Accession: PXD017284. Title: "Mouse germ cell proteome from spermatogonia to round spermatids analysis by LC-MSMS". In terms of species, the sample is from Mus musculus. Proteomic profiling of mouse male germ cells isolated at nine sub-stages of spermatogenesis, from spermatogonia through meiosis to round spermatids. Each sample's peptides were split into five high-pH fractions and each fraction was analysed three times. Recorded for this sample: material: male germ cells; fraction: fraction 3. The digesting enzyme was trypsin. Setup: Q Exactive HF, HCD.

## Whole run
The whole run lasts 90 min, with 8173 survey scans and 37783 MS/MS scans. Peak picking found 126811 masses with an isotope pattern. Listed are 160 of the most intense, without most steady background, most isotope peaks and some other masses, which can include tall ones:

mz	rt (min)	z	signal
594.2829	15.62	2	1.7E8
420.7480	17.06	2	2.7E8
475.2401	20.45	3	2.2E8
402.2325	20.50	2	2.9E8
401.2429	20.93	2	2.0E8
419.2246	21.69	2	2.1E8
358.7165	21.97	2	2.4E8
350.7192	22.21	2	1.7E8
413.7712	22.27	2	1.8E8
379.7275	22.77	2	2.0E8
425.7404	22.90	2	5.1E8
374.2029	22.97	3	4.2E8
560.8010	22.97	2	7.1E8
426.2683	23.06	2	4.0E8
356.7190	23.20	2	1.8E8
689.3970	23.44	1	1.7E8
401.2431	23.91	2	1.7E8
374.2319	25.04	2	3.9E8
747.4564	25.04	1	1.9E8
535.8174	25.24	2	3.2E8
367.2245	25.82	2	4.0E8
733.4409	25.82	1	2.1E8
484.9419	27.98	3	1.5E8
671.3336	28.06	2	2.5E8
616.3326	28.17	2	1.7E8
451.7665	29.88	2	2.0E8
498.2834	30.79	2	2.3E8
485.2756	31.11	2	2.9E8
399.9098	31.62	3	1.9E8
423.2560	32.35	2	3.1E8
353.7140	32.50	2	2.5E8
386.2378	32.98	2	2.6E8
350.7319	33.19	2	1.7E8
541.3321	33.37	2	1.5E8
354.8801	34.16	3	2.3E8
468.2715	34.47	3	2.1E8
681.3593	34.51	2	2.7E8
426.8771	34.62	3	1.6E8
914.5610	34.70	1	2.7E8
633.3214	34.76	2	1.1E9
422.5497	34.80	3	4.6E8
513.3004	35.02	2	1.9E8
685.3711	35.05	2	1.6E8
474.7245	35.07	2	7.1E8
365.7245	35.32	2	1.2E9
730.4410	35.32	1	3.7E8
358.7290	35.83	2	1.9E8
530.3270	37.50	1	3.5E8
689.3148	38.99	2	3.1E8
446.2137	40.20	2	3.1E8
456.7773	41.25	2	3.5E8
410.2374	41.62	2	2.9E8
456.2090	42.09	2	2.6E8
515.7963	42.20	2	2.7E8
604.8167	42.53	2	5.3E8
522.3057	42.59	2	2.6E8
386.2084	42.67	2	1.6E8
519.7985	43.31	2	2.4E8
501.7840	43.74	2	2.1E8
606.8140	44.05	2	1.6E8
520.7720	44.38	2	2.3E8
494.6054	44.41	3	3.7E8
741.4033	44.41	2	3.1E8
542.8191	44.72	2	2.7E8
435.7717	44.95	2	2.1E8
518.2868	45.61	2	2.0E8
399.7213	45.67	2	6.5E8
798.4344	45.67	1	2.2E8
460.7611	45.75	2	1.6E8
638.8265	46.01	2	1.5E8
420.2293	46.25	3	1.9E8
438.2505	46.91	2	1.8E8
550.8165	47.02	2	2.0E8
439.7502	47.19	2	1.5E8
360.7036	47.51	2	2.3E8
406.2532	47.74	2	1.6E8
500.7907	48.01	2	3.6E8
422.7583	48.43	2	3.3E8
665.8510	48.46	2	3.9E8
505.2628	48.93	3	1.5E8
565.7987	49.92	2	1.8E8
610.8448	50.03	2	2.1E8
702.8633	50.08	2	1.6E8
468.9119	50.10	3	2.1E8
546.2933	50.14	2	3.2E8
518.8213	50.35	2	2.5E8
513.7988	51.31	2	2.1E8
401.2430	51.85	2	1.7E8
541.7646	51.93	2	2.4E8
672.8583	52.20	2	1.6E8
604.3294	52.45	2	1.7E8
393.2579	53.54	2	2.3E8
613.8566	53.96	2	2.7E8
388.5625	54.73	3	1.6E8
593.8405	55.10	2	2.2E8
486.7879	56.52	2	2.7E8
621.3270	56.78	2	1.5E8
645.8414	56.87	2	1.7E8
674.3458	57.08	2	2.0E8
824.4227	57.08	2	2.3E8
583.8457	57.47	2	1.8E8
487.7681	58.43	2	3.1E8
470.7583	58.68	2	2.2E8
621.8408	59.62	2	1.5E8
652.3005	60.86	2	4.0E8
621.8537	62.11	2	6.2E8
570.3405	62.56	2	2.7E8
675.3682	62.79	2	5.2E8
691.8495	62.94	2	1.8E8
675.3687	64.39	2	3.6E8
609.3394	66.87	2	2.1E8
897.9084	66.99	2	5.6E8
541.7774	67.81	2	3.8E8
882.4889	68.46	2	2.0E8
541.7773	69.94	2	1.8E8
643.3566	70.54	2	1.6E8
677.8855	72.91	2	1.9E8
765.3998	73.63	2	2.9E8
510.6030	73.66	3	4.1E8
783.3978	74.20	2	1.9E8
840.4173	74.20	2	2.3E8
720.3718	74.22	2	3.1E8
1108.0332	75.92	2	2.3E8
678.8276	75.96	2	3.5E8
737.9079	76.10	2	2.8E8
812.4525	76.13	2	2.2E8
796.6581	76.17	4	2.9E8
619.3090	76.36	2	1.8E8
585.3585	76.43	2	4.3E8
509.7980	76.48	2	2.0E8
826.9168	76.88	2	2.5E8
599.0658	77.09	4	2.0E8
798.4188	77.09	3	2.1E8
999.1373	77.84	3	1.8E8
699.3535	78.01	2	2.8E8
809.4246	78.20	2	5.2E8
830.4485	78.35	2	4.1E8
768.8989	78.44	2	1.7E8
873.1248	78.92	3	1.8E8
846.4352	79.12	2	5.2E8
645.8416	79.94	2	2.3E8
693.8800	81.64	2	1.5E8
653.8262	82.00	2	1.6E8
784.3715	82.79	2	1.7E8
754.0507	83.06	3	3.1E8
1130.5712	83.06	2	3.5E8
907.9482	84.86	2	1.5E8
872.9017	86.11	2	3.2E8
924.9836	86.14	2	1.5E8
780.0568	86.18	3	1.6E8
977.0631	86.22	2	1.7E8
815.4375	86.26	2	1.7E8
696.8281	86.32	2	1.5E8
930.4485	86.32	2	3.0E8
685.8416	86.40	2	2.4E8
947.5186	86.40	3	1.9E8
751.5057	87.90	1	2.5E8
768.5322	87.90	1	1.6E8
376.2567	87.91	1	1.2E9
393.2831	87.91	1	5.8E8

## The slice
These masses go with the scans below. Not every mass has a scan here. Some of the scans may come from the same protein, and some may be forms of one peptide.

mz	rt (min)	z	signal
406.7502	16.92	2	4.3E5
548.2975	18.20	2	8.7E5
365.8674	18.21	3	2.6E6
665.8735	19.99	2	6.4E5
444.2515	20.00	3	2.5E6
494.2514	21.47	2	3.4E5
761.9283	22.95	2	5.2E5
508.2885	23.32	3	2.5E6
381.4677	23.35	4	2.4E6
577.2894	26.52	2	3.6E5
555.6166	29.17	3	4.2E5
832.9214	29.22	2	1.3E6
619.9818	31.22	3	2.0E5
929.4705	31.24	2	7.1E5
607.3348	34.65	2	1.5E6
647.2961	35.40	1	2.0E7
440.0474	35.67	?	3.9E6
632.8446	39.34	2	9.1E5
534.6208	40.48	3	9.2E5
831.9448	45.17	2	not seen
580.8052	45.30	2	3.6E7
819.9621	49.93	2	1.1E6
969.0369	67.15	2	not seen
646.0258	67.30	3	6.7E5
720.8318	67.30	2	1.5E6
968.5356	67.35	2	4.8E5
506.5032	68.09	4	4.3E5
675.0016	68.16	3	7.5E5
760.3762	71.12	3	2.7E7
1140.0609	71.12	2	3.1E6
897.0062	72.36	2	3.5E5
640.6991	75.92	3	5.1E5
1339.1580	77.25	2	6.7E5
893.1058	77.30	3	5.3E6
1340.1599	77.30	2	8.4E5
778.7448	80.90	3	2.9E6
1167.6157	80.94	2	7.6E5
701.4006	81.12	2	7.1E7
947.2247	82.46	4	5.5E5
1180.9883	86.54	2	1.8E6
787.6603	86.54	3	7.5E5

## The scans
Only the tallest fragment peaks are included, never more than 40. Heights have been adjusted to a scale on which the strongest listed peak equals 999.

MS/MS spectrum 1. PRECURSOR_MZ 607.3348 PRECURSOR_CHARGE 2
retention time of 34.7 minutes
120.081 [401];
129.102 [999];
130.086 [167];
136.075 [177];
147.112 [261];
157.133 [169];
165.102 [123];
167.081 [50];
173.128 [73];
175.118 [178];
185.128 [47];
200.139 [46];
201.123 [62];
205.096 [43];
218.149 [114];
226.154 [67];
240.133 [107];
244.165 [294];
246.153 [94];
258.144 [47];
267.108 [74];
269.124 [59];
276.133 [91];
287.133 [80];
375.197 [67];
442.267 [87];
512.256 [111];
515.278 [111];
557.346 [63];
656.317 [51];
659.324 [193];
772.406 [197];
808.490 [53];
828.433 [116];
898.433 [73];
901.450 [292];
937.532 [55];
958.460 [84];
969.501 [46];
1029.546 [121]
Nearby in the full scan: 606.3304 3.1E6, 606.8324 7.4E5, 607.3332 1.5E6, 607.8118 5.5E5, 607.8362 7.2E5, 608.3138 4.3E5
Best candidate: ALKELFHEAR
Posterior probability: 0.99
Lower-ranked matches: -
Assignments: 120.081 = F immonium | 157.133 = a2+ | 175.118 = y1+ | 185.128 = b2+ | 246.153 = y2+ | 375.197 = y3+ | 442.267 = b4+ | 512.256 = y4+ | 515.278 = y8++ | 659.324 = y5+ | 772.406 = y6+ | 901.450 = y7+ | 1029.546 = y8+

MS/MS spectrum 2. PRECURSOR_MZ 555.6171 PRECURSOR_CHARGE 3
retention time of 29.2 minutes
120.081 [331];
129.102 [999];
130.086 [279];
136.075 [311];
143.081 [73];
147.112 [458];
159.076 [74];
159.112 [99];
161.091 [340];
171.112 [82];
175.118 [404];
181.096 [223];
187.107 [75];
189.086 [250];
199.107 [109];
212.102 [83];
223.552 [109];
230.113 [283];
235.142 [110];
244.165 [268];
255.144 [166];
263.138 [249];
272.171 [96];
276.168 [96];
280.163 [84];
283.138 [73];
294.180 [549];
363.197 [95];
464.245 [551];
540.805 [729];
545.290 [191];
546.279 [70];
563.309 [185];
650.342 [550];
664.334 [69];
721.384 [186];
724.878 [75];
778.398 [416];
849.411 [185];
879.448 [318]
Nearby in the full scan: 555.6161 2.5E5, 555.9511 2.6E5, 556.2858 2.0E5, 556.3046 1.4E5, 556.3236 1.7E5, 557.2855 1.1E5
Best candidate: TSPTVATQTGASVTSTR
Posterior probability: 0.99
Lower-ranked matches: -
Assignments: 161.091 = a2+ | 175.118 = y1+ | 189.086 = b2+ | 212.102 = TGA-H2O internal | 230.113 = TGA internal | 276.168 = y2+ | 363.197 = y3+ | 464.245 = y4+ | 546.279 = y5-NH3+ | 563.309 = y5+ | 650.342 = y6+ | 721.384 = y7+ | 778.398 = y8+ | 879.448 = y9+

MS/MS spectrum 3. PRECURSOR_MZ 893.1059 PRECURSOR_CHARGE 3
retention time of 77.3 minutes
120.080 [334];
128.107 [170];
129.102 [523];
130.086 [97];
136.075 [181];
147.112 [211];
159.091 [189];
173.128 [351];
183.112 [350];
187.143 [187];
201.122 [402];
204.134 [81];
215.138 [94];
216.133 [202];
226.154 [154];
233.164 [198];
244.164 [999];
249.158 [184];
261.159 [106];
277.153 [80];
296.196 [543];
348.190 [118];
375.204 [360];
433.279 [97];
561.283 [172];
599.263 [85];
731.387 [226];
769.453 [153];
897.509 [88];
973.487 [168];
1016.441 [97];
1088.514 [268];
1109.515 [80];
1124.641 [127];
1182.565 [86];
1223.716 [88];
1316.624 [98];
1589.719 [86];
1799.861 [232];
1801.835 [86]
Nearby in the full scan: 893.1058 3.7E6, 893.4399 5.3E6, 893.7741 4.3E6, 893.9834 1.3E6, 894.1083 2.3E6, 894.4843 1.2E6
Best candidate: VTLFSDSKPLGSEDIDNQGLWMPK
Posterior probability: 0.99
Lower-ranked matches: -
Assignments: 120.080 = F immonium | 129.102 = y1-H2O+ | 130.086 = y1-NH3+ | 147.112 = y1+ | 159.091 = W immonium | 173.128 = a2+ | 183.112 = b2-H2O+ | 187.143 = TL-CO internal | 201.122 = b2+ | 215.138 = TL internal | 216.133 = SK internal | 226.154 = y2-H2O+ | 233.164 = LF-CO internal | 244.164 = y2+ | 261.159 = LF internal | 296.196 = b3-H2O+ | 348.190 = LFS internal | 375.204 = y3+ | 561.283 = y4+ | 599.263 = PLGSED internal | 731.387 = y6+ | 973.487 = y8+ | 1088.514 = y9+ | 1182.565 = y21++ | 1316.624 = y11+ | 1589.719 = y14+ | 1799.861 = y16+ | 1801.835 = b17-NH3+

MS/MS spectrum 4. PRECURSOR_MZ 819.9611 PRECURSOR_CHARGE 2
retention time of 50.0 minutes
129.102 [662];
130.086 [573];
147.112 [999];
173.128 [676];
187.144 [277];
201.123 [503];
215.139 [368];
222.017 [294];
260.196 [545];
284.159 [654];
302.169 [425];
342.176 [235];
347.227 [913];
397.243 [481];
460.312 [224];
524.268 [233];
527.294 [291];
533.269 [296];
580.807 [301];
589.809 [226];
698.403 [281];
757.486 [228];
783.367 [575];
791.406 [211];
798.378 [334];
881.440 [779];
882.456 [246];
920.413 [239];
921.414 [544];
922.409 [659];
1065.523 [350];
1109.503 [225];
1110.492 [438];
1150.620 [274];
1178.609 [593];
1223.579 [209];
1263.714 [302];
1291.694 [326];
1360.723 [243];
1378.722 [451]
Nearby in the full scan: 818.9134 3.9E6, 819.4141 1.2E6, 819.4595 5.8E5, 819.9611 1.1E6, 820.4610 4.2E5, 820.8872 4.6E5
Best candidate: LEQRPAGEPSLLSIK selected as M+1
Posterior probability: 0.99
Lower-ranked matches: -
Assignments: 129.102 = y1-H2O+ | 130.086 = y1-NH3+ | 147.112 = y1+ | 173.128 = SL-CO internal | 201.123 = SL internal | 215.139 = a2+ | 260.196 = y2+ | 347.227 = y3+ | 460.312 = y4+ | 524.268 = b10-H2O++ | 527.294 = b4+ | 533.269 = b10++ | 580.807 = b11-H2O++ | 589.809 = b11++ | 698.403 = y13++ | 757.486 = y7+ | 881.440 = b8+ | 1065.523 = b10+ | 1150.620 = a11+ | 1178.609 = b11+ | 1291.694 = b12+ | 1360.723 = b13-H2O+ | 1378.722 = b13+

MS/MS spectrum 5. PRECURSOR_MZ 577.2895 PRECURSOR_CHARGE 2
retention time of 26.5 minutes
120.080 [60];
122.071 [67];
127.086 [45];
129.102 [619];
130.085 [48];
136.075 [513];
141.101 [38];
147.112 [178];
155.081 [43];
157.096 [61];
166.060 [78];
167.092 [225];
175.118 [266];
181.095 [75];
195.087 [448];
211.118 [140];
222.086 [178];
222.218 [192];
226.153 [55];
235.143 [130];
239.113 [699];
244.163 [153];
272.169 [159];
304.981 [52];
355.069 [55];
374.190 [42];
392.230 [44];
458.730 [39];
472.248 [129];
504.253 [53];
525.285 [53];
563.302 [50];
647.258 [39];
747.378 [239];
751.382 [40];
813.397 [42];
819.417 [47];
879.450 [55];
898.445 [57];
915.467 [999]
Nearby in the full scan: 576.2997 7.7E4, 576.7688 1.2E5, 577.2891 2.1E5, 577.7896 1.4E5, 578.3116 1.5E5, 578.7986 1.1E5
Best candidate: THPAPSMGSLR
Posterior probability: 0.99
Lower-ranked matches: -
Assignments: 175.118 = y1+ | 211.118 = a2+ | 239.113 = b2+ | 374.190 = y7++ | 504.253 = b5+ | 747.378 = y7+ | 898.445 = y9-NH3+ | 915.467 = y9+

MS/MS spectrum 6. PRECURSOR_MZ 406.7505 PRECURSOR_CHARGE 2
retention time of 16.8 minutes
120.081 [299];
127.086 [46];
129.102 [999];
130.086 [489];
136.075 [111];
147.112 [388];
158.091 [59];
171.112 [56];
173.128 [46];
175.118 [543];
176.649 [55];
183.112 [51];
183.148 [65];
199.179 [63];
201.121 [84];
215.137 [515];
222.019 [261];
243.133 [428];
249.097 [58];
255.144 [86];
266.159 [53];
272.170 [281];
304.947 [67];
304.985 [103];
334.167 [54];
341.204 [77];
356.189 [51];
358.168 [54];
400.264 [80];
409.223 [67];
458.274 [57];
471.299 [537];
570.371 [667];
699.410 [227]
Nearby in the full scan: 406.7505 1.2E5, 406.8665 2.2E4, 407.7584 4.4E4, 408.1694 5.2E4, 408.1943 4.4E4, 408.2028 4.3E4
Best candidate: LEVAKPR
Posterior probability: 0.99
Lower-ranked matches: -
Assignments: 158.091 = y1-NH3+ | 171.112 = VA internal | 175.118 = y1+ | 215.137 = a2+ | 243.133 = b2+ | 255.144 = y2-NH3+ | 272.170 = y2+ | 341.204 = y6-H2O++ | 400.264 = y3+ | 471.299 = y4+ | 570.371 = y5+ | 699.410 = y6+

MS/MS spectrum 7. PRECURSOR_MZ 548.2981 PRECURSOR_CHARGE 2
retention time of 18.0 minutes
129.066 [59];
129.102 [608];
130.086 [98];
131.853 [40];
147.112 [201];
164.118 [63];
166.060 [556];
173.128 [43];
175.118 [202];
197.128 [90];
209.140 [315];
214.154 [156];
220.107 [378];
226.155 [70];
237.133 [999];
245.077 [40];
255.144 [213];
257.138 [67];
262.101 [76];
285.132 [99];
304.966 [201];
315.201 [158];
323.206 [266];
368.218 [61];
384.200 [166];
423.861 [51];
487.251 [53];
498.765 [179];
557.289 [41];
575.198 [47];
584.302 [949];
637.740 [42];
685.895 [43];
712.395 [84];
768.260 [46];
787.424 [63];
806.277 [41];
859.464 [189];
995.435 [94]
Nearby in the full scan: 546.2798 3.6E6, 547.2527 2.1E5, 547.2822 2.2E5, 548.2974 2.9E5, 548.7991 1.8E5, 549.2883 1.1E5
Best candidate: VHFKPPKNE
Posterior probability: 0.99
Lower-ranked matches: -
Assignments: 209.140 = a2+ | 226.155 = KP internal | 237.133 = b2+ | 245.077 = y2-NH3+ | 257.138 = HF-CO internal | 262.101 = y2+ | 285.132 = HF internal | 323.206 = KPP internal | 384.200 = b3+ | 487.251 = y4+ | 498.765 = y8++ | 584.302 = y5+ | 712.395 = y6+ | 859.464 = y7+

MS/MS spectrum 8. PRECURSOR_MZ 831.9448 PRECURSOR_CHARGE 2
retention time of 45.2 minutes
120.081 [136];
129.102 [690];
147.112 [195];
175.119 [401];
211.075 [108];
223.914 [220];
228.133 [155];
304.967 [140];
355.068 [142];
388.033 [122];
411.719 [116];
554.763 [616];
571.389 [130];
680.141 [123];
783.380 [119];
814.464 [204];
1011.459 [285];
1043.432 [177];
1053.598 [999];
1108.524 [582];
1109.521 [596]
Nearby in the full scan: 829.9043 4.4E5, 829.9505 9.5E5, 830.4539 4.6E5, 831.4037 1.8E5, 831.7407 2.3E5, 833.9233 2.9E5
Best candidate: VQSGTHPAAQDVLALR
Posterior probability: 0.90
Lower-ranked matches: -
Assignments: 175.119 = y1+ | 228.133 = b2+ | 571.389 = y5+ | 814.464 = y7+ | 1053.598 = y10+

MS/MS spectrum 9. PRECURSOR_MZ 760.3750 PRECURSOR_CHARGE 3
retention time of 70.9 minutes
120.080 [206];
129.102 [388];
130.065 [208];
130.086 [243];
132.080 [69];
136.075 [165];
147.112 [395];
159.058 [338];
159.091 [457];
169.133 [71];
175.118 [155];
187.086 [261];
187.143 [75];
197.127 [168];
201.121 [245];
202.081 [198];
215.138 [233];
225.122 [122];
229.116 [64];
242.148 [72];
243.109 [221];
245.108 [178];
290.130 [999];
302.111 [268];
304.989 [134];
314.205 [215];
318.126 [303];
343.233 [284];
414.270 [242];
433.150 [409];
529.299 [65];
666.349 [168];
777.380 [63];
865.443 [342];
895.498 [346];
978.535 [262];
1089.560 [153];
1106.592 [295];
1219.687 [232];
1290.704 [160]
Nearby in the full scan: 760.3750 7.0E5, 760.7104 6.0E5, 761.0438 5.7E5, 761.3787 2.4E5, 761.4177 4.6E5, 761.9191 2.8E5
Best candidate: MWDLNSNQAIQIAQHDAPVK
Posterior probability: 0.99
Lower-ranked matches: -
Assignments: 129.102 = y1-H2O+ | 130.086 = y1-NH3+ | 147.112 = y1+ | 159.091 = W immonium | 169.133 = PV-CO internal | 197.127 = PV internal | 201.121 = DL-CO internal | 202.081 = NS internal | 229.116 = DL internal | 242.148 = IQ internal | 243.109 = NQ internal | 290.130 = a2+ | 302.111 = WD internal | 318.126 = b2+ | 343.233 = y3+ | 414.270 = y4+ | 433.150 = b3+ | 529.299 = y5+ | 666.349 = y6+ | 777.380 = y7-NH3+ | 865.443 = y8+ | 978.535 = y9+ | 1089.560 = y10-NH3+ | 1106.592 = y10+ | 1219.687 = y11+ | 1290.704 = y12+

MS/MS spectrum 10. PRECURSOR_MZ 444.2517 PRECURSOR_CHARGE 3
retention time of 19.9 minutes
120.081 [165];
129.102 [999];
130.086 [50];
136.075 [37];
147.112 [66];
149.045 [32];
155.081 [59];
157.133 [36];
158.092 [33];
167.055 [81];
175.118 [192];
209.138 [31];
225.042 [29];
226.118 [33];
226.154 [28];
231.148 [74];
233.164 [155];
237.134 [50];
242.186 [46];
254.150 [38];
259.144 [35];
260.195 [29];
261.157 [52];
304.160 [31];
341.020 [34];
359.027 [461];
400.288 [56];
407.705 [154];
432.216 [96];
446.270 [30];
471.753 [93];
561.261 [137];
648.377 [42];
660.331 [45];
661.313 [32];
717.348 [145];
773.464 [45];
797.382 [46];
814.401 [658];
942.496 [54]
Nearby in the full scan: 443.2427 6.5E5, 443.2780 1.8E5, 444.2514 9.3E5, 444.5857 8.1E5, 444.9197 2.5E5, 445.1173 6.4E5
Best candidate: KFIKPGVEQER
Posterior probability: 0.99
Lower-ranked matches: -
Assignments: 120.081 = F immonium | 155.081 = PG internal | 158.092 = y1-NH3+ | 175.118 = y1+ | 226.154 = KP internal | 233.164 = FI-CO internal | 242.186 = IK internal | 254.150 = PGV internal | 259.144 = b2-NH3+ | 261.157 = FI internal | 304.160 = y2+ | 407.705 = y7++ | 432.216 = y3+ | 471.753 = y8++ | 561.261 = y4+ | 660.331 = y5+ | 717.348 = y6+ | 797.382 = y7-NH3+ | 814.401 = y7+ | 942.496 = y8+

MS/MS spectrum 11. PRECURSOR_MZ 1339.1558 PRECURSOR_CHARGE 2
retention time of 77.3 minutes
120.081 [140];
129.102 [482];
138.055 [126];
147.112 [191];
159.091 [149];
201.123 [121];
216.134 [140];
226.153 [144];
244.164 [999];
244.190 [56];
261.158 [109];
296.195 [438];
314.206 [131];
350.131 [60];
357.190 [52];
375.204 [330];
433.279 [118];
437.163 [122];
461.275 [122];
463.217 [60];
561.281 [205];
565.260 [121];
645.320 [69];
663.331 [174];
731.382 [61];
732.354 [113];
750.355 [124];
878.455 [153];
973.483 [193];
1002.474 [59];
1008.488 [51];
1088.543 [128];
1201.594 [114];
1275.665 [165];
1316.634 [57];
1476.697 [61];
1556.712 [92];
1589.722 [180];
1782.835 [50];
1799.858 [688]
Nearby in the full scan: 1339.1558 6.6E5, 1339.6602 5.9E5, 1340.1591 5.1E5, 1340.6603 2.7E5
Same neutral mass as scan 3, in a different charge state and at about the same time. Recurring here: scan 3's y2+, y3+, y4+, y6+, y8+, y11+, y14+ and y16+.
Best candidate: VTLFSDSKPLGSEDIDNQGLWMPK
Posterior probability: 0.99
Lower-ranked matches: -
Assignments: 120.081 = F immonium | 129.102 = y1-H2O+ | 147.112 = y1+ | 159.091 = W immonium | 201.123 = b2+ | 216.134 = SK internal | 226.153 = y2-H2O+ | 244.164 = y2+ | 261.158 = LF internal | 296.195 = b3-H2O+ | 314.206 = b3+ | 350.131 = FSD internal | 357.190 = GLW internal | 375.204 = y3+ | 433.279 = a4+ | 437.163 = FSDS internal | 461.275 = b4+ | 463.217 = LFSD internal | 561.281 = y4+ | 645.320 = b6-H2O+ | 663.331 = b6+ | 731.382 = y6+ | 732.354 = b7-H2O+ | 750.355 = b7+ | 878.455 = b8+ | 973.483 = y8+ | 1002.474 = b19++ | 1201.594 = y10+ | 1316.634 = y11+ | 1476.697 = b14+ | 1589.722 = y14+ | 1782.835 = y16-NH3+ | 1799.858 = y16+

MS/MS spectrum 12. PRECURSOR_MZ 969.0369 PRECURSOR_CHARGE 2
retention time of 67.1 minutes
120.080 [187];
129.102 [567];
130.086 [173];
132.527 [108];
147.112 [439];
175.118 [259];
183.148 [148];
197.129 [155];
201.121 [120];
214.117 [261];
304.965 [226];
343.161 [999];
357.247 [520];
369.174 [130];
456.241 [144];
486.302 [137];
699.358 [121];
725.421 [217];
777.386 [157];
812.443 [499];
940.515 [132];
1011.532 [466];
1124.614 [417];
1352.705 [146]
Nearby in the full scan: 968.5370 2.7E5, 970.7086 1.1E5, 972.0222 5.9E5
Best candidate: VNEIKDILAQSPAAEPLK selected as M+1
Posterior probability: 0.99
Lower-ranked matches: -
Assignments: 129.102 = y1-H2O+ | 130.086 = y1-NH3+ | 147.112 = y1+ | 214.117 = b2+ | 343.161 = b3+ | 357.247 = y3+ | 369.174 = PAAE internal | 456.241 = b4+ | 699.358 = b6+ | 725.421 = y7+ | 812.443 = b7+ | 940.515 = y9+ | 1011.532 = y10+ | 1124.614 = b10+ | 1352.705 = y13+

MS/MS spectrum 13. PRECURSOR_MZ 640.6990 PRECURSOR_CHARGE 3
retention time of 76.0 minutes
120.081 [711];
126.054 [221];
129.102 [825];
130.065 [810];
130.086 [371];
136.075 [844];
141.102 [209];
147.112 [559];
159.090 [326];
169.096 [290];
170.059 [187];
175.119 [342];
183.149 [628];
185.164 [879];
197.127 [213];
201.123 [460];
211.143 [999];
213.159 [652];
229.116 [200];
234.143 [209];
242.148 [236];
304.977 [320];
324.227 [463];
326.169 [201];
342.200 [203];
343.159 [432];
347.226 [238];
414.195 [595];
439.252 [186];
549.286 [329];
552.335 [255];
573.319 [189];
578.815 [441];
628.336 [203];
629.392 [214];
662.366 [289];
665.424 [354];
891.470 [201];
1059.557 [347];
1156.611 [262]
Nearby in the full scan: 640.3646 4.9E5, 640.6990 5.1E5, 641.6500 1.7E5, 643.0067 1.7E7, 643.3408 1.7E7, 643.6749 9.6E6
Best candidate: IVEPLLPPPATQISDLSK selected as M+2
Posterior probability: 0.99
Lower-ranked matches: -
Assignments: 129.102 = y1-H2O+ | 130.086 = y1-NH3+ | 147.112 = y1+ | 185.164 = a2+ | 213.159 = b2+ | 234.143 = y2+ | 324.227 = PLL internal | 326.169 = VEP internal | 342.200 = b3+ | 347.226 = y3+ | 439.252 = b4+ | 549.286 = y5+ | 552.335 = b5+ | 578.815 = y11++ | 662.366 = y6+ | 665.424 = b6+ | 891.470 = y8+ | 1059.557 = y10+ | 1156.611 = y11+

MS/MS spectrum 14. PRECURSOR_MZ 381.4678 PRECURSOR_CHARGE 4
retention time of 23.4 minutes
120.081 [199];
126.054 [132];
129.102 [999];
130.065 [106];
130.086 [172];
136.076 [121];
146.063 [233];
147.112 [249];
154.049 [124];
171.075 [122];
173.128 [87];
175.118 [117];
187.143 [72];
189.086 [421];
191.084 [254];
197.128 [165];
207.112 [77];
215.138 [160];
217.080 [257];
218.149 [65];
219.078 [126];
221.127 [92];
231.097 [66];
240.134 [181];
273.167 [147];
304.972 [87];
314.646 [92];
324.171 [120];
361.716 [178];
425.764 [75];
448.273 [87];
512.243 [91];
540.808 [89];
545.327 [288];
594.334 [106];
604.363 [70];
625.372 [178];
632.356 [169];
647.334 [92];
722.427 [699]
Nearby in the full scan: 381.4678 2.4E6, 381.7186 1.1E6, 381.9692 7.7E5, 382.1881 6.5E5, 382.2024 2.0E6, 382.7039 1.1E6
Best candidate: LSEITEKPPRPQK
Posterior probability: 0.90
Lower-ranked matches: -
Assignments: 129.102 = y1-H2O+ | 130.086 = y1-NH3+ | 147.112 = y1+ | 173.128 = a2+ | 361.716 = y6++ | 425.764 = y7++ | 540.808 = y9++ | 625.372 = y5+ | 722.427 = y6+

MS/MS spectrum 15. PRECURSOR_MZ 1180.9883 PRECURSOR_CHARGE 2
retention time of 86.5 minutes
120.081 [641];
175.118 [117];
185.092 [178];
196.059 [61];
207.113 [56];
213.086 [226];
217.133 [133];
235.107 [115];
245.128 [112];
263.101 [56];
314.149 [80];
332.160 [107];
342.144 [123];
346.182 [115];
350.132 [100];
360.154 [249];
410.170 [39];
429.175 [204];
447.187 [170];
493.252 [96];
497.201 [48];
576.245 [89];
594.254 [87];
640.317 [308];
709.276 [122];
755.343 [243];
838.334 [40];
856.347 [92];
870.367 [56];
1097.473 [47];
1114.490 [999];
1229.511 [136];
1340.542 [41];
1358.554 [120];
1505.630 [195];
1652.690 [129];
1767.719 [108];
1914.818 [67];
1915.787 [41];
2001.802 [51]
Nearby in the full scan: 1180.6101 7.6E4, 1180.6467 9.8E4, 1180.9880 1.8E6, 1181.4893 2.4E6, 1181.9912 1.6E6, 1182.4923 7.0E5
Best candidate: DPFSFDFFEDPFDDFFGNR
Posterior probability: 0.99
Lower-ranked matches: -
Assignments: 120.081 = F immonium | 175.118 = y1+ | 185.092 = a2+ | 207.113 = FS-CO internal | 213.086 = b2+ | 217.133 = PF-CO internal | 235.107 = FS internal | 245.128 = PF internal | 263.101 = FD internal | 332.160 = a3+ | 342.144 = b3-H2O+ | 346.182 = y3+ | 350.132 = SFD internal | 360.154 = b3+ | 410.170 = FDF internal | 429.175 = b4-H2O+ | 447.187 = b4+ | 493.252 = y4+ | 497.201 = FSFD internal | 576.245 = b5-H2O+ | 594.254 = b5+ | 640.317 = y5+ | 709.276 = b6+ | 755.343 = y6+ | 838.334 = b7-H2O+ | 856.347 = b7+ | 870.367 = y7+ | 1097.473 = y9-NH3+ | 1114.490 = y9+ | 1229.511 = y10+ | 1340.542 = y11-H2O+ | 1358.554 = y11+ | 1505.630 = y12+ | 1652.690 = y13+ | 1767.719 = y14+ | 2001.802 = y16+

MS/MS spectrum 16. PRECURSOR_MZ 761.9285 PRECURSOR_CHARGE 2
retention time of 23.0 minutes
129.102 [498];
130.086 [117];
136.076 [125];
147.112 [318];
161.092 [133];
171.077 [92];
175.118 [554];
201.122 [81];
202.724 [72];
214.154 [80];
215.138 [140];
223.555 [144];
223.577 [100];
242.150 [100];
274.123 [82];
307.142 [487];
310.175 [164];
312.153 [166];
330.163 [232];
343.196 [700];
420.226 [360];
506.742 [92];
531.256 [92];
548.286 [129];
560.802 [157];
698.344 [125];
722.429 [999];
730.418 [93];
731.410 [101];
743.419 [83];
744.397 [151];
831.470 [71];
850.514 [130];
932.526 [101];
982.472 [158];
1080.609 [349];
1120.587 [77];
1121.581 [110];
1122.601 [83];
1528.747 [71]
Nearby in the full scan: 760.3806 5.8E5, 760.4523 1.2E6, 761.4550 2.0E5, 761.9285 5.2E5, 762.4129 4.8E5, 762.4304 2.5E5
Best candidate: LSEITEKPPRPQK
Posterior probability: 0.99
Lower-ranked matches: -
Assignments: 129.102 = y1-H2O+ | 130.086 = y1-NH3+ | 147.112 = y1+ | 201.122 = b2+ | 312.153 = b3-H2O+ | 330.163 = b3+ | 722.429 = y6+ | 850.514 = y7+ | 1080.609 = y9+

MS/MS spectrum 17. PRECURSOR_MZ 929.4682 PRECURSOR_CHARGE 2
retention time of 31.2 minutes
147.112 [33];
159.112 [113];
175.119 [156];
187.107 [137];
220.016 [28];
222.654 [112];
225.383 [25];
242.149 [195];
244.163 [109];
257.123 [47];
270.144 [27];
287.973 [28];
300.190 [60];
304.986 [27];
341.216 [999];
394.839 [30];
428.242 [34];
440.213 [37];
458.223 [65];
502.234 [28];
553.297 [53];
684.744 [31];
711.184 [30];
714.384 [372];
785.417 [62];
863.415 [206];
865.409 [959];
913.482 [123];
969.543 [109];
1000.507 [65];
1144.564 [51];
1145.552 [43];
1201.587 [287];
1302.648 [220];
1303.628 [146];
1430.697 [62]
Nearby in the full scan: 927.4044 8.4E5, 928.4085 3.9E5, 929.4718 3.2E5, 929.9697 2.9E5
Best candidate: SVLQQTGGSSGAAPTNVQR
Posterior probability: 0.99
Lower-ranked matches: -
Assignments: 159.112 = a2+ | 175.119 = y1+ | 187.107 = b2+ | 270.144 = APT internal | 300.190 = b3+ | 341.216 = VLQ internal | 428.242 = b4+ | 714.384 = b7+ | 785.417 = y7+ | 913.482 = y9+ | 1000.507 = y10+ | 1144.564 = b13+ | 1201.587 = y13+ | 1302.648 = y14+ | 1430.697 = y15+

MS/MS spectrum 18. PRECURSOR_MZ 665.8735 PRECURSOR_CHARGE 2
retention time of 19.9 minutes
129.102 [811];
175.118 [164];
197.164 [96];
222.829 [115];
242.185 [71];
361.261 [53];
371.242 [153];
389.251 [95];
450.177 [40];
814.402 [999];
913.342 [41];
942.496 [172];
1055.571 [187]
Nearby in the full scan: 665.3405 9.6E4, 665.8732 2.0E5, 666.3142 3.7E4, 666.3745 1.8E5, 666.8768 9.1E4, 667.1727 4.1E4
The same neutral mass as scan 10, in a different charge state and at about the same time. Recurring here: scan 10's y1+, y7+ and y8+.
Best candidate: KFIKPGVEQER
Posterior probability: 0.90
Lower-ranked matches: -
Assignments: 175.118 = y1+ | 242.185 = IK internal | 361.261 = a3+ | 371.242 = b3-H2O+ | 389.251 = b3+ | 814.402 = y7+ | 942.496 = y8+ | 1055.571 = y9+

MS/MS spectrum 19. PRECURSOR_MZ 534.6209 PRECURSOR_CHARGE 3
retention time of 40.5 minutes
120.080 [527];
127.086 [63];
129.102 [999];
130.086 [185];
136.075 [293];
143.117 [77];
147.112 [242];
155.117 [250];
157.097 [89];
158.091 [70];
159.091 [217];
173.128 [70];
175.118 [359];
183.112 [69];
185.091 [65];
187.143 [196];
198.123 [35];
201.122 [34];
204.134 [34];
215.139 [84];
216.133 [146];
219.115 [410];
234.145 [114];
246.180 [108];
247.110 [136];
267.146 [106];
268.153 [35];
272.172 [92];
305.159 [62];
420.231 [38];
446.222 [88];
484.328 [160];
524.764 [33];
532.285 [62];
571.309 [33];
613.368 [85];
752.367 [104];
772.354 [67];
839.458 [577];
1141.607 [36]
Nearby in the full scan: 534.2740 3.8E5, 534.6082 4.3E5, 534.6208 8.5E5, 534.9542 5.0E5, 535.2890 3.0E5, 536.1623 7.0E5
Best candidate: M[+15.9949]VTLSSKPEEPLVR
Posterior probability: 0.90
Lower-ranked matches: -
Assignments: 158.091 = y1-NH3+ | 175.118 = y1+ | 183.112 = b2-CH4SO+ | 219.115 = a2+ | 247.110 = b2+ | 420.231 = y7++ | 484.328 = y4+ | 571.309 = y10++ | 613.368 = y5+ | 839.458 = y7+ | 1141.607 = y10+

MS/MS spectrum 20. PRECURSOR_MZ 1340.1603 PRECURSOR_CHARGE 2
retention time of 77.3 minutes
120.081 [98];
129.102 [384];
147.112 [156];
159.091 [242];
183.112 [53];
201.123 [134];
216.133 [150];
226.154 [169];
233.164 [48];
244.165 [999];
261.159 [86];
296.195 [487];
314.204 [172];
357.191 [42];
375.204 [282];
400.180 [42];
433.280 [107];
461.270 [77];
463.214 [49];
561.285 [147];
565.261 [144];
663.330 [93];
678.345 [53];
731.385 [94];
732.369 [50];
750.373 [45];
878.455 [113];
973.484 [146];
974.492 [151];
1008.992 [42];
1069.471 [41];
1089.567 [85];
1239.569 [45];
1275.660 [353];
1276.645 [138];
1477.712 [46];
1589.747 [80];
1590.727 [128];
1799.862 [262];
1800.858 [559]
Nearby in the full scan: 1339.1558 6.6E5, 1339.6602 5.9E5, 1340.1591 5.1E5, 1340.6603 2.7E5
Best candidate: VTLFSDSKPLGSEDIDNQGLWMPK selected as M+2
Posterior probability: 0.99
Lower-ranked matches: -
Assignments: 120.081 = F immonium | 129.102 = y1-H2O+ | 147.112 = y1+ | 159.091 = W immonium | 183.112 = b2-H2O+ | 201.123 = b2+ | 216.133 = SK internal | 226.154 = y2-H2O+ | 233.164 = LF-CO internal | 244.165 = y2+ | 261.159 = LF internal | 296.195 = b3-H2O+ | 314.204 = b3+ | 357.191 = y3-H2O+ | 375.204 = y3+ | 433.280 = a4+ | 461.270 = b4+ | 463.214 = LFSD internal | 561.285 = y4+ | 663.330 = b6+ | 731.385 = y6+ | 732.369 = b7-H2O+ | 750.373 = b7+ | 878.455 = b8+ | 973.484 = y8+ | 974.492 = y8+ 13C | 1589.747 = y14+ | 1799.862 = y16+ | 1800.858 = b17-H2O+

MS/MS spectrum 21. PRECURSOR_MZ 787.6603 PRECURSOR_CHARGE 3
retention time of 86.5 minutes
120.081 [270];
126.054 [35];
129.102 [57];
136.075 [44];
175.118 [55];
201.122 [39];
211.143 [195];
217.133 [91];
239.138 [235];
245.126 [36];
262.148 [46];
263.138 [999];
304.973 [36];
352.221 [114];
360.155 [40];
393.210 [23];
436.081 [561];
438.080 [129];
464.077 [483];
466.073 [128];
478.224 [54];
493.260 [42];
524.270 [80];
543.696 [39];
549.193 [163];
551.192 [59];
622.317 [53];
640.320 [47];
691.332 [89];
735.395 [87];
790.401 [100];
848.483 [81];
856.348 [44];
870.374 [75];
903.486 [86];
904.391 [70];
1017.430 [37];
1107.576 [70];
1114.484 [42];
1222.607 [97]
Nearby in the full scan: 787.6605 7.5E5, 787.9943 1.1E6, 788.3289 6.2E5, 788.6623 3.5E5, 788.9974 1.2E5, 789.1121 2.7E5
The same neutral mass as scan 15, at another charge and at about the same time. Recurring here: scan 15's b3+, b7+, y1+, y5+, y7+ and y9+.
Best candidate: DPFSFDFFEDPFDDFFGNR
Posterior probability: 0.90
Lower-ranked matches: -
Assignments: 120.081 = F immonium | 175.118 = y1+ | 360.155 = b3+ | 640.320 = y5+ | 856.348 = b7+ | 870.374 = y7+ | 1017.430 = y8+ | 1114.484 = y9+

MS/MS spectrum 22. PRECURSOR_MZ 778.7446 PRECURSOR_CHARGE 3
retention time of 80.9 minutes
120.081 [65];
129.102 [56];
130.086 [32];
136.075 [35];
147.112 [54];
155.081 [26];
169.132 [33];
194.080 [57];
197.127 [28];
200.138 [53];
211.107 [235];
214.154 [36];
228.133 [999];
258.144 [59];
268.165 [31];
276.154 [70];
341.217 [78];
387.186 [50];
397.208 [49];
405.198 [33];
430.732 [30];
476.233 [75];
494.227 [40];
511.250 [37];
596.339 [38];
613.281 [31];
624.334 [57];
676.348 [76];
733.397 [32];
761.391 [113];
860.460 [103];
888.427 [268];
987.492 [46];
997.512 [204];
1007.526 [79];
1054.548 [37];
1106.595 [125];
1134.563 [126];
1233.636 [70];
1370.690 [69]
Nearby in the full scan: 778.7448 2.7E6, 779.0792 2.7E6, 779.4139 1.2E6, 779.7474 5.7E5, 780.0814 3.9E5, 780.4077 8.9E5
Best candidate: VQIPGLENLHVFVPDSLAEEK
Posterior probability: 0.99
Lower-ranked matches: -
Assignments: 120.081 = F immonium | 129.102 = y1-H2O+ | 130.086 = y1-NH3+ | 147.112 = y1+ | 155.081 = PG internal | 169.132 = VP-CO internal | 197.127 = VP internal | 200.138 = a2+ | 211.107 = b2-NH3+ | 228.133 = b2+ | 258.144 = y2-H2O+ | 268.165 = IPG internal | 276.154 = y2+ | 341.217 = b3+ | 387.186 = y3-H2O+ | 397.208 = PGLE internal | 405.198 = y3+ | 476.233 = y4+ | 511.250 = PGLEN internal | 613.281 = PDSLAE internal | 624.334 = PGLENL internal | 676.348 = y6+ | 888.427 = y8+ | 987.492 = y9+ | 997.512 = y18++ | 1134.563 = y10+ | 1233.636 = y11+ | 1370.690 = y12+

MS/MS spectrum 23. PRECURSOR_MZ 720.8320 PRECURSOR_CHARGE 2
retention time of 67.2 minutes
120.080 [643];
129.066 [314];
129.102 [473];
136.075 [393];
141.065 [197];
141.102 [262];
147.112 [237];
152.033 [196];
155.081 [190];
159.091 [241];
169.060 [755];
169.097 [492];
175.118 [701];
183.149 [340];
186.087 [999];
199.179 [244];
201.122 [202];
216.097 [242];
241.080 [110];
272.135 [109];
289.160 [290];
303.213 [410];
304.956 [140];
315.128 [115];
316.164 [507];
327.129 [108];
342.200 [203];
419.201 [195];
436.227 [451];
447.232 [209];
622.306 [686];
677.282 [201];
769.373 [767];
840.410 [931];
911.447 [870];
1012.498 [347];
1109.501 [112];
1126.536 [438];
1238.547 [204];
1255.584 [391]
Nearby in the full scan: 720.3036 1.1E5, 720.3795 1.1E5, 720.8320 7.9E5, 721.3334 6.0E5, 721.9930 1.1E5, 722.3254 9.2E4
Best candidate: GQENTAAFWFNR
Posterior probability: 0.99
Lower-ranked matches: -
Assignments: 120.080 = F immonium | 159.091 = W immonium | 169.060 = b2-NH3+ | 175.118 = y1+ | 186.087 = b2+ | 216.097 = NT internal | 272.135 = y2-NH3+ | 289.160 = y2+ | 315.128 = b3+ | 419.201 = y3-NH3+ | 436.227 = y3+ | 622.306 = y4+ | 769.373 = y5+ | 840.410 = y6+ | 911.447 = y7+ | 1012.498 = y8+ | 1109.501 = y9-NH3+ | 1126.536 = y9+ | 1238.547 = y10-NH3+ | 1255.584 = y10+

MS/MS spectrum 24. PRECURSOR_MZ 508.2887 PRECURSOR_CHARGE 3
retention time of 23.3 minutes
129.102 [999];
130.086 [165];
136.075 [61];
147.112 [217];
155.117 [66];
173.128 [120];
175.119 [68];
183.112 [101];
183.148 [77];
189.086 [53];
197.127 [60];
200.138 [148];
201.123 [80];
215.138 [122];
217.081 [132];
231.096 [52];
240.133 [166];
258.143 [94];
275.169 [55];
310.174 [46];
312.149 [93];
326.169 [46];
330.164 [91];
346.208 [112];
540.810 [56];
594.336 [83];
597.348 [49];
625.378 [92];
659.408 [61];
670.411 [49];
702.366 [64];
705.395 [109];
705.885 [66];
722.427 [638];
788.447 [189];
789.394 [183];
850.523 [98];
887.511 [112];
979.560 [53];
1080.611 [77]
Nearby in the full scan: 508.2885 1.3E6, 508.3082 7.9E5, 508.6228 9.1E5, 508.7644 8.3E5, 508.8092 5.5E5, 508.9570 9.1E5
The same neutral mass as scan 16, at another charge and at about the same time. The peaks in common include scan 16's b2+, b3+, y1+, y6+, y7+ and y9+.
Best candidate: LSEITEKPPRPQK
Posterior probability: 0.99
Lower-ranked matches: -
Assignments: 129.102 = y1-H2O+ | 130.086 = y1-NH3+ | 147.112 = y1+ | 173.128 = a2+ | 183.112 = b2-H2O+ | 189.086 = SE-CO internal | 197.127 = IT-H2O internal | 201.123 = b2+ | 215.138 = IT internal | 217.081 = SE internal | 231.096 = TE internal | 258.143 = y2-NH3+ | 275.169 = y2+ | 330.164 = b3+ | 540.810 = y9++ | 597.348 = y10++ | 625.378 = y5+ | 705.395 = y12++ | 722.427 = y6+ | 850.523 = y7+ | 979.560 = y8+ | 1080.611 = y9+
Apparently also in the isolation window: KVESLIAQK (2+), giving 346.208 = y3+ | 659.408 = y6+ | 670.411 = b6+ | 788.447 = y7+ | 887.511 = y8+

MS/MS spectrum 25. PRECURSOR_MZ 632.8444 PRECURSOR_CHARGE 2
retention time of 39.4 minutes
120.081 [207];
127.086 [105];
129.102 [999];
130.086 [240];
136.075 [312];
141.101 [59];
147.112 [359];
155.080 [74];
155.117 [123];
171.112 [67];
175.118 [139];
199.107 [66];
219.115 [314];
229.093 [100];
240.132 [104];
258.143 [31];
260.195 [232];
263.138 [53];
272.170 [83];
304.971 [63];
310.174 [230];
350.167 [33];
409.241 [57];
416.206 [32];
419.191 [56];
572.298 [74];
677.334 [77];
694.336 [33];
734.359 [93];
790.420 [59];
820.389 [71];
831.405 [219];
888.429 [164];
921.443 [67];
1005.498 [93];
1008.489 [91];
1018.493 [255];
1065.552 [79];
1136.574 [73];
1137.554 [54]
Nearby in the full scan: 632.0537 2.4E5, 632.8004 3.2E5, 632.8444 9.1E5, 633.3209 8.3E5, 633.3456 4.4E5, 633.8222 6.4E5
Best candidate: KAFQNTLSDLK
Posterior probability: 0.99
Lower-ranked matches: -
Assignments: 120.081 = F immonium | 129.102 = y1-H2O+ | 130.086 = y1-NH3+ | 147.112 = y1+ | 260.195 = y2+ | 790.420 = y7+ | 1005.498 = b9+ | 1065.552 = y9+ | 1136.574 = y10+

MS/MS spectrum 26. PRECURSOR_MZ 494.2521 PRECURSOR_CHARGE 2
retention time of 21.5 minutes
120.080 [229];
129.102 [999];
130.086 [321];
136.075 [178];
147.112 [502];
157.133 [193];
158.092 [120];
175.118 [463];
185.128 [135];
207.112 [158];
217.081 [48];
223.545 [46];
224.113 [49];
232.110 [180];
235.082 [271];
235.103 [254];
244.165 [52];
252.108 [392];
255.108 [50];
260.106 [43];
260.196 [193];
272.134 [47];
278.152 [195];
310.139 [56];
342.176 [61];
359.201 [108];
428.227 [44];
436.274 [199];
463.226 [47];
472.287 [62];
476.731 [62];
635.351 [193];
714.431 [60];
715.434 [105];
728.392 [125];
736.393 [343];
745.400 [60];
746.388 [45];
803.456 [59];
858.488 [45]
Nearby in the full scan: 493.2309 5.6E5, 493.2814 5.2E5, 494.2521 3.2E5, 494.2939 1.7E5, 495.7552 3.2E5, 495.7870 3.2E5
Best candidate: NHTYLPSR
Posterior probability: 0.99
Lower-ranked matches: -
Assignments: 136.075 = Y immonium | 158.092 = y1-NH3+ | 175.118 = y1+ | 224.113 = a2+ | 235.082 = b2-NH3+ | 252.108 = b2+ | 342.176 = y3-NH3+ | 359.201 = y3+ | 428.227 = y7-H2O++ | 472.287 = y4+ | 635.351 = y5+ | 736.393 = y6+

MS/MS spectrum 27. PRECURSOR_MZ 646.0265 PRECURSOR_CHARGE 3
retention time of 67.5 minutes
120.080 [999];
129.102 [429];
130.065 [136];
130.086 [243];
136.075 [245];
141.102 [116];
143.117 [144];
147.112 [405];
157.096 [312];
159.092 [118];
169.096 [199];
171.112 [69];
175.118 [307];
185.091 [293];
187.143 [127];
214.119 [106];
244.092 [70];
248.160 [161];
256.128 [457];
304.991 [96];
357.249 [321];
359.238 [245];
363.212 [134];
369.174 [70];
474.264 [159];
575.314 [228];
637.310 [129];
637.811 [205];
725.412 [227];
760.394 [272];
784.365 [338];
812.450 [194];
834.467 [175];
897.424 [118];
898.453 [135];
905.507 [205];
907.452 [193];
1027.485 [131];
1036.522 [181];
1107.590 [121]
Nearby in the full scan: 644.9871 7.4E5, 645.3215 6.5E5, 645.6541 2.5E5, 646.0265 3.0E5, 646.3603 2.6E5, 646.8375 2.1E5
Best candidate: VNEIKDILAQSPAAEPLK
Posterior probability: 0.90
Lower-ranked matches: -
Assignments: 129.102 = y1-H2O+ | 130.086 = y1-NH3+ | 147.112 = y1+ | 214.119 = b2+ | 357.249 = y3+ | 363.212 = y7++ | 725.412 = y7+ | 812.450 = b7+ | 1107.590 = b10-NH3+
Apparently also in the isolation window: IQHGSGFGIEFNATDALR (3+), giving 175.118 = y1+ | 359.238 = y3+ | 474.264 = y4+ | 575.314 = y5+ | 760.394 = y7+

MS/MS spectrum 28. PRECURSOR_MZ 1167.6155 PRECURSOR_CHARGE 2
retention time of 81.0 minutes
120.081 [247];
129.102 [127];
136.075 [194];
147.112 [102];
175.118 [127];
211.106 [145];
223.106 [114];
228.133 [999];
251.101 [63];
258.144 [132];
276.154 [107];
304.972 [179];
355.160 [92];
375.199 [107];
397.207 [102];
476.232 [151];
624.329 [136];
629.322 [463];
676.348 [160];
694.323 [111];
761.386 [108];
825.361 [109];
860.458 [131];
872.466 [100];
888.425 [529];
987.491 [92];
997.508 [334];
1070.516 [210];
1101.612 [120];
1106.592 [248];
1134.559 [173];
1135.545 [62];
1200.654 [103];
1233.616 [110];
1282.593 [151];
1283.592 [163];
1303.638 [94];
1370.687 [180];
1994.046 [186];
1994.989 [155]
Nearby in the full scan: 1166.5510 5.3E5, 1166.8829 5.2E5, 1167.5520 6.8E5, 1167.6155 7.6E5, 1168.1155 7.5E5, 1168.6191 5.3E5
Same neutral mass as scan 22, in a different charge state and at about the same time. The peaks in common include that scan's y4+, y6+, y8+, y9+, y10+, y11+, y12+ and y18++.
Best candidate: VQIPGLENLHVFVPDSLAEEK
Posterior probability: 0.99
Lower-ranked matches: -
Assignments: 120.081 = F immonium | 129.102 = y1-H2O+ | 147.112 = y1+ | 211.106 = b2-NH3+ | 228.133 = b2+ | 258.144 = y2-H2O+ | 276.154 = y2+ | 397.207 = PGLE internal | 476.232 = y4+ | 624.329 = PGLENL internal | 676.348 = y6+ | 888.425 = y8+ | 987.491 = y9+ | 997.508 = y18++ | 1101.612 = b10+ | 1134.559 = y10+ | 1200.654 = b11+ | 1233.616 = y11+ | 1370.687 = y12+

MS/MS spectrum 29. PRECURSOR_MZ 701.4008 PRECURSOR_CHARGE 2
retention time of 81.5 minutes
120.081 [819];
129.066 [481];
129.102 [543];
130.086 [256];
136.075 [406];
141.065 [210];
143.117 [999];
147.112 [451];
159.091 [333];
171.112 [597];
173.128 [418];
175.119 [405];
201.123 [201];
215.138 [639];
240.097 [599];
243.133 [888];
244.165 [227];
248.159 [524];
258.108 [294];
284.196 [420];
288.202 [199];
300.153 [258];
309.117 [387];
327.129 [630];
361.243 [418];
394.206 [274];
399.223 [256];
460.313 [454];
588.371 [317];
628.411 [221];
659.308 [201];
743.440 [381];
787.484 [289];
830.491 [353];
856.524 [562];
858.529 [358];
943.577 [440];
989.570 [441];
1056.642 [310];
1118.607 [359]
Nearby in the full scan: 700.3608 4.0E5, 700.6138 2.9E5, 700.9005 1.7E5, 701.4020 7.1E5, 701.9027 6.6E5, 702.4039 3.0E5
Best candidate: GIIEMADLVVITK
Posterior probability: 0.99
Lower-ranked matches: -
Assignments: 129.102 = y1-H2O+ | 130.086 = y1-NH3+ | 143.117 = a2+ | 147.112 = y1+ | 171.112 = b2+ | 248.159 = y2+ | 284.196 = b3+ | 300.153 = ADL internal | 361.243 = y3+ | 399.223 = ADLV internal | 460.313 = y4+ | 787.484 = y7+ | 858.529 = y8+ | 989.570 = y9+ | 1118.607 = y10+

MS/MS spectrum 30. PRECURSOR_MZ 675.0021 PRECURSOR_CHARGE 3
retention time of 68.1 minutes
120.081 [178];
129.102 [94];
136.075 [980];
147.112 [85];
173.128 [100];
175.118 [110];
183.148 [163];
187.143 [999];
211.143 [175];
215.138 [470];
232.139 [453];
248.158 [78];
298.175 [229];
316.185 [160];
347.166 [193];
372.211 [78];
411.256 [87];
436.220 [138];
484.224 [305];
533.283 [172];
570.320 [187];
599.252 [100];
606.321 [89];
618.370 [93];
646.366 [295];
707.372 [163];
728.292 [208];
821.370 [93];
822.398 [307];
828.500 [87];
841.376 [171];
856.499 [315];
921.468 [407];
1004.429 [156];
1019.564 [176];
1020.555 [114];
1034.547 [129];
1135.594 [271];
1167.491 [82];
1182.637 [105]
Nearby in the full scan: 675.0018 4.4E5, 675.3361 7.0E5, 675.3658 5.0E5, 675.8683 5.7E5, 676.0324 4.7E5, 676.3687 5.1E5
Best candidate: RFQTIPLYYIEDHN[+0.9840]GR
Posterior probability: 0.99
Lower-ranked matches: -
Assignments: 120.081 = F immonium | 136.075 = Y immonium | 175.118 = y1+ | 183.148 = IP-CO internal | 187.143 = TI-CO internal | 211.143 = IP internal | 215.138 = TI internal | 232.139 = y2+ | 347.166 = y3+ | 372.211 = b6++ | 484.224 = y4+ | 533.283 = b4+ | 599.252 = y5+ | 618.370 = a5+ | 646.366 = b5+ | 728.292 = y6+ | 828.500 = a7+ | 841.376 = y7+ | 856.499 = b7+ | 1004.429 = y8+ | 1019.564 = b8+ | 1167.491 = y9+ | 1182.637 = b9+

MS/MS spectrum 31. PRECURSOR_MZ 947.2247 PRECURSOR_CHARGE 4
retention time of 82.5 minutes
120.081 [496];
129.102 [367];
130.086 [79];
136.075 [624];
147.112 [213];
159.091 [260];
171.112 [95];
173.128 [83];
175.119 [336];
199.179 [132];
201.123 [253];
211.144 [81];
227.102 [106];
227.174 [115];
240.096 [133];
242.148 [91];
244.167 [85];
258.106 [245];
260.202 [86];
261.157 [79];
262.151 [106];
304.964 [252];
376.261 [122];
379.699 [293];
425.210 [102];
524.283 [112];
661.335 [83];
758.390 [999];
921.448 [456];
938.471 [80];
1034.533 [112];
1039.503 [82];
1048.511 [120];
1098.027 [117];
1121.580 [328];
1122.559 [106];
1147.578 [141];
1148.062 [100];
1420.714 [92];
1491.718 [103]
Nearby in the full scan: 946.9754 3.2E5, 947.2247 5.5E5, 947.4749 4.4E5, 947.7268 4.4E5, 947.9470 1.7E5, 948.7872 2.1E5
Best candidate: EQLEEQLRPLPAHDYFEVVAADLSLYPHVYSR selected as M+1
Posterior probability: 0.90
Lower-ranked matches: -
Assignments: 120.081 = F immonium | 136.075 = Y immonium | 171.112 = VA internal | 173.128 = LS-CO internal | 175.119 = y1+ | 201.123 = LS internal | 211.144 = PL internal | 240.096 = b2-H2O+ | 242.148 = QL internal | 258.106 = b2+ | 262.151 = y2+ | 379.699 = y6++ | 425.210 = y3+ | 524.283 = y4+ | 661.335 = y5+ | 758.390 = y6+ | 921.448 = y7+ | 1034.533 = y8+ | 1039.503 = b17-H2O++ | 1048.511 = b17++ | 1098.027 = b18++ | 1121.580 = y9+ | 1122.559 = y19++ | 1147.578 = b19++ | 1420.714 = y12+

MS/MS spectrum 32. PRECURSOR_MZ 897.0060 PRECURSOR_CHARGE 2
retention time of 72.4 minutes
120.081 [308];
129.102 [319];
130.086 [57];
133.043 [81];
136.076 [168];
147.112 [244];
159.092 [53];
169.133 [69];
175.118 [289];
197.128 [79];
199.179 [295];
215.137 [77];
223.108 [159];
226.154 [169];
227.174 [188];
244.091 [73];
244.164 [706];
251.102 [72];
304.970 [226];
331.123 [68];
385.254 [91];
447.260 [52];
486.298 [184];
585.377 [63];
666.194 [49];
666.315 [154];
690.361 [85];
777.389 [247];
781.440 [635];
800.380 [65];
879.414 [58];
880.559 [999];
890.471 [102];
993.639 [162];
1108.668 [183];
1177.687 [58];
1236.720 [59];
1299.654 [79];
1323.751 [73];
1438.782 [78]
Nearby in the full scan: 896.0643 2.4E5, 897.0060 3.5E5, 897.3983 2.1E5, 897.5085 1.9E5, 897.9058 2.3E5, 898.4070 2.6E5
Best candidate: LLQDSQDIPVVVTPLR
Posterior probability: 0.99
Lower-ranked matches: -
Assignments: 175.118 = y1+ | 199.179 = a2+ | 227.174 = b2+ | 331.123 = QDS internal | 385.254 = y3+ | 486.298 = y4+ | 585.377 = y5+ | 800.380 = b7+ | 880.559 = y8+ | 993.639 = y9+ | 1108.668 = y10+ | 1236.720 = y11+ | 1323.751 = y12+ | 1438.782 = y13+

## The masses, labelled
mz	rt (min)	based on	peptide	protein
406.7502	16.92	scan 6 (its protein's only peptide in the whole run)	LEVAKPR	Zfand1 (rests on one peptide)
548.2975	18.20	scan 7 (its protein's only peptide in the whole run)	VHFKPPKNE	Mix23 (rests on one peptide)
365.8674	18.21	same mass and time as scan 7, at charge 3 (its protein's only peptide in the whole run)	VHFKPPKNE	Mix23 (rests on one peptide)
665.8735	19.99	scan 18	KFIKPGVEQER	Tefm
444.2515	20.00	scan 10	KFIKPGVEQER	Tefm
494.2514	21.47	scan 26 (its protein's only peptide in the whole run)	NHTYLPSR	Ell3 (rests on one peptide)
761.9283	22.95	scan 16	LSEITEKPPRPQK	Sirt1
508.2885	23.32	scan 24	LSEITEKPPRPQK	Sirt1
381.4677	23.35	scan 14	LSEITEKPPRPQK	Sirt1
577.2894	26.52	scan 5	THPAPSMGSLR	Sipa1l2
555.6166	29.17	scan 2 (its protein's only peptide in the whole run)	TSPTVATQTGASVTSTR	Fam117b (rests on one peptide)
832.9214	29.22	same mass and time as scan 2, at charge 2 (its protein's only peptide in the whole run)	TSPTVATQTGASVTSTR	Fam117b (rests on one peptide)
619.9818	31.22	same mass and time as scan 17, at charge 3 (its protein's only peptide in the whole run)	SVLQQTGGSSGAAPTNVQR	Aimp2 (rests on one peptide)
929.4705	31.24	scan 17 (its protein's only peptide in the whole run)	SVLQQTGGSSGAAPTNVQR	Aimp2 (rests on one peptide)
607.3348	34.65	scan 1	ALKELFHEAR	Map3k4
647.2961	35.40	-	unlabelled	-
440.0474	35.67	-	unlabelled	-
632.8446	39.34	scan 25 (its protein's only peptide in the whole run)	KAFQNTLSDLK	Akr1b7 (rests on one peptide)
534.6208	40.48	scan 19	M[+15.9949]VTLSSKPEEPLVR	Zc3h11a
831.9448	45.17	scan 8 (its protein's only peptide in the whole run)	VQSGTHPAAQDVLALR	Letmd1 (rests on one peptide)
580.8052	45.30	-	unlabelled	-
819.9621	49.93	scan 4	LEQRPAGEPSLLSIK selected as M+1	Map3k4
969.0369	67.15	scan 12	VNEIKDILAQSPAAEPLK selected as M+1	Lamb1
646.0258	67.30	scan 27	VNEIKDILAQSPAAEPLK	Lamb1
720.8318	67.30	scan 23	GQENTAAFWFNR	Map3k4
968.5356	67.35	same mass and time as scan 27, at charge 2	VNEIKDILAQSPAAEPLK	Lamb1
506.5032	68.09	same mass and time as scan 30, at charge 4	RFQTIPLYYIEDHN[+0.9840]GR	Bms1
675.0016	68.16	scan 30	RFQTIPLYYIEDHN[+0.9840]GR	Bms1
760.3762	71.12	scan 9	MWDLNSNQAIQIAQHDAPVK	Rae1
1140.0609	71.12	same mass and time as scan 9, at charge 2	MWDLNSNQAIQIAQHDAPVK	Rae1
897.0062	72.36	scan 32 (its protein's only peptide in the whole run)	LLQDSQDIPVVVTPLR	Als2cl (rests on one peptide)
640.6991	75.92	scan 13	IVEPLLPPPATQISDLSK selected as M+2	Jarid2
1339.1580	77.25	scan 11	VTLFSDSKPLGSEDIDNQGLWMPK	Bms1
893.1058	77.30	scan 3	VTLFSDSKPLGSEDIDNQGLWMPK	Bms1
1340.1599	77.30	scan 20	VTLFSDSKPLGSEDIDNQGLWMPK selected as M+2	Bms1
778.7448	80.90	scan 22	VQIPGLENLHVFVPDSLAEEK	Map3k4
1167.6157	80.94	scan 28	VQIPGLENLHVFVPDSLAEEK	Map3k4
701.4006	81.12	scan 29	GIIEMADLVVITK	Mmaa
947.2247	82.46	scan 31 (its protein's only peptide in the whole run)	EQLEEQLRPLPAHDYFEVVAADLSLYPHVYSR selected as M+1	Upf3a (rests on one peptide)
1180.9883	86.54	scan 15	DPFSFDFFEDPFDDFFGNR	Dnajb6
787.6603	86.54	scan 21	DPFSFDFFEDPFDDFFGNR	Dnajb6

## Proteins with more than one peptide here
- Scans 1, 4, 22, 23 and 28: 4 peptides of Mitogen-activated protein kinase kinase kinase 4 (Map3k4, O08648). These scans cover residues 241-252, 626-640, 791-800 and 844-864 of its 1597 residues.
- Scans 3, 11, 20 and 30: 2 peptides of MKIAA0187 protein (Bms1, Q6ZQH0). These scans cover residues 397-420 and 957-972 of its 1287 residues.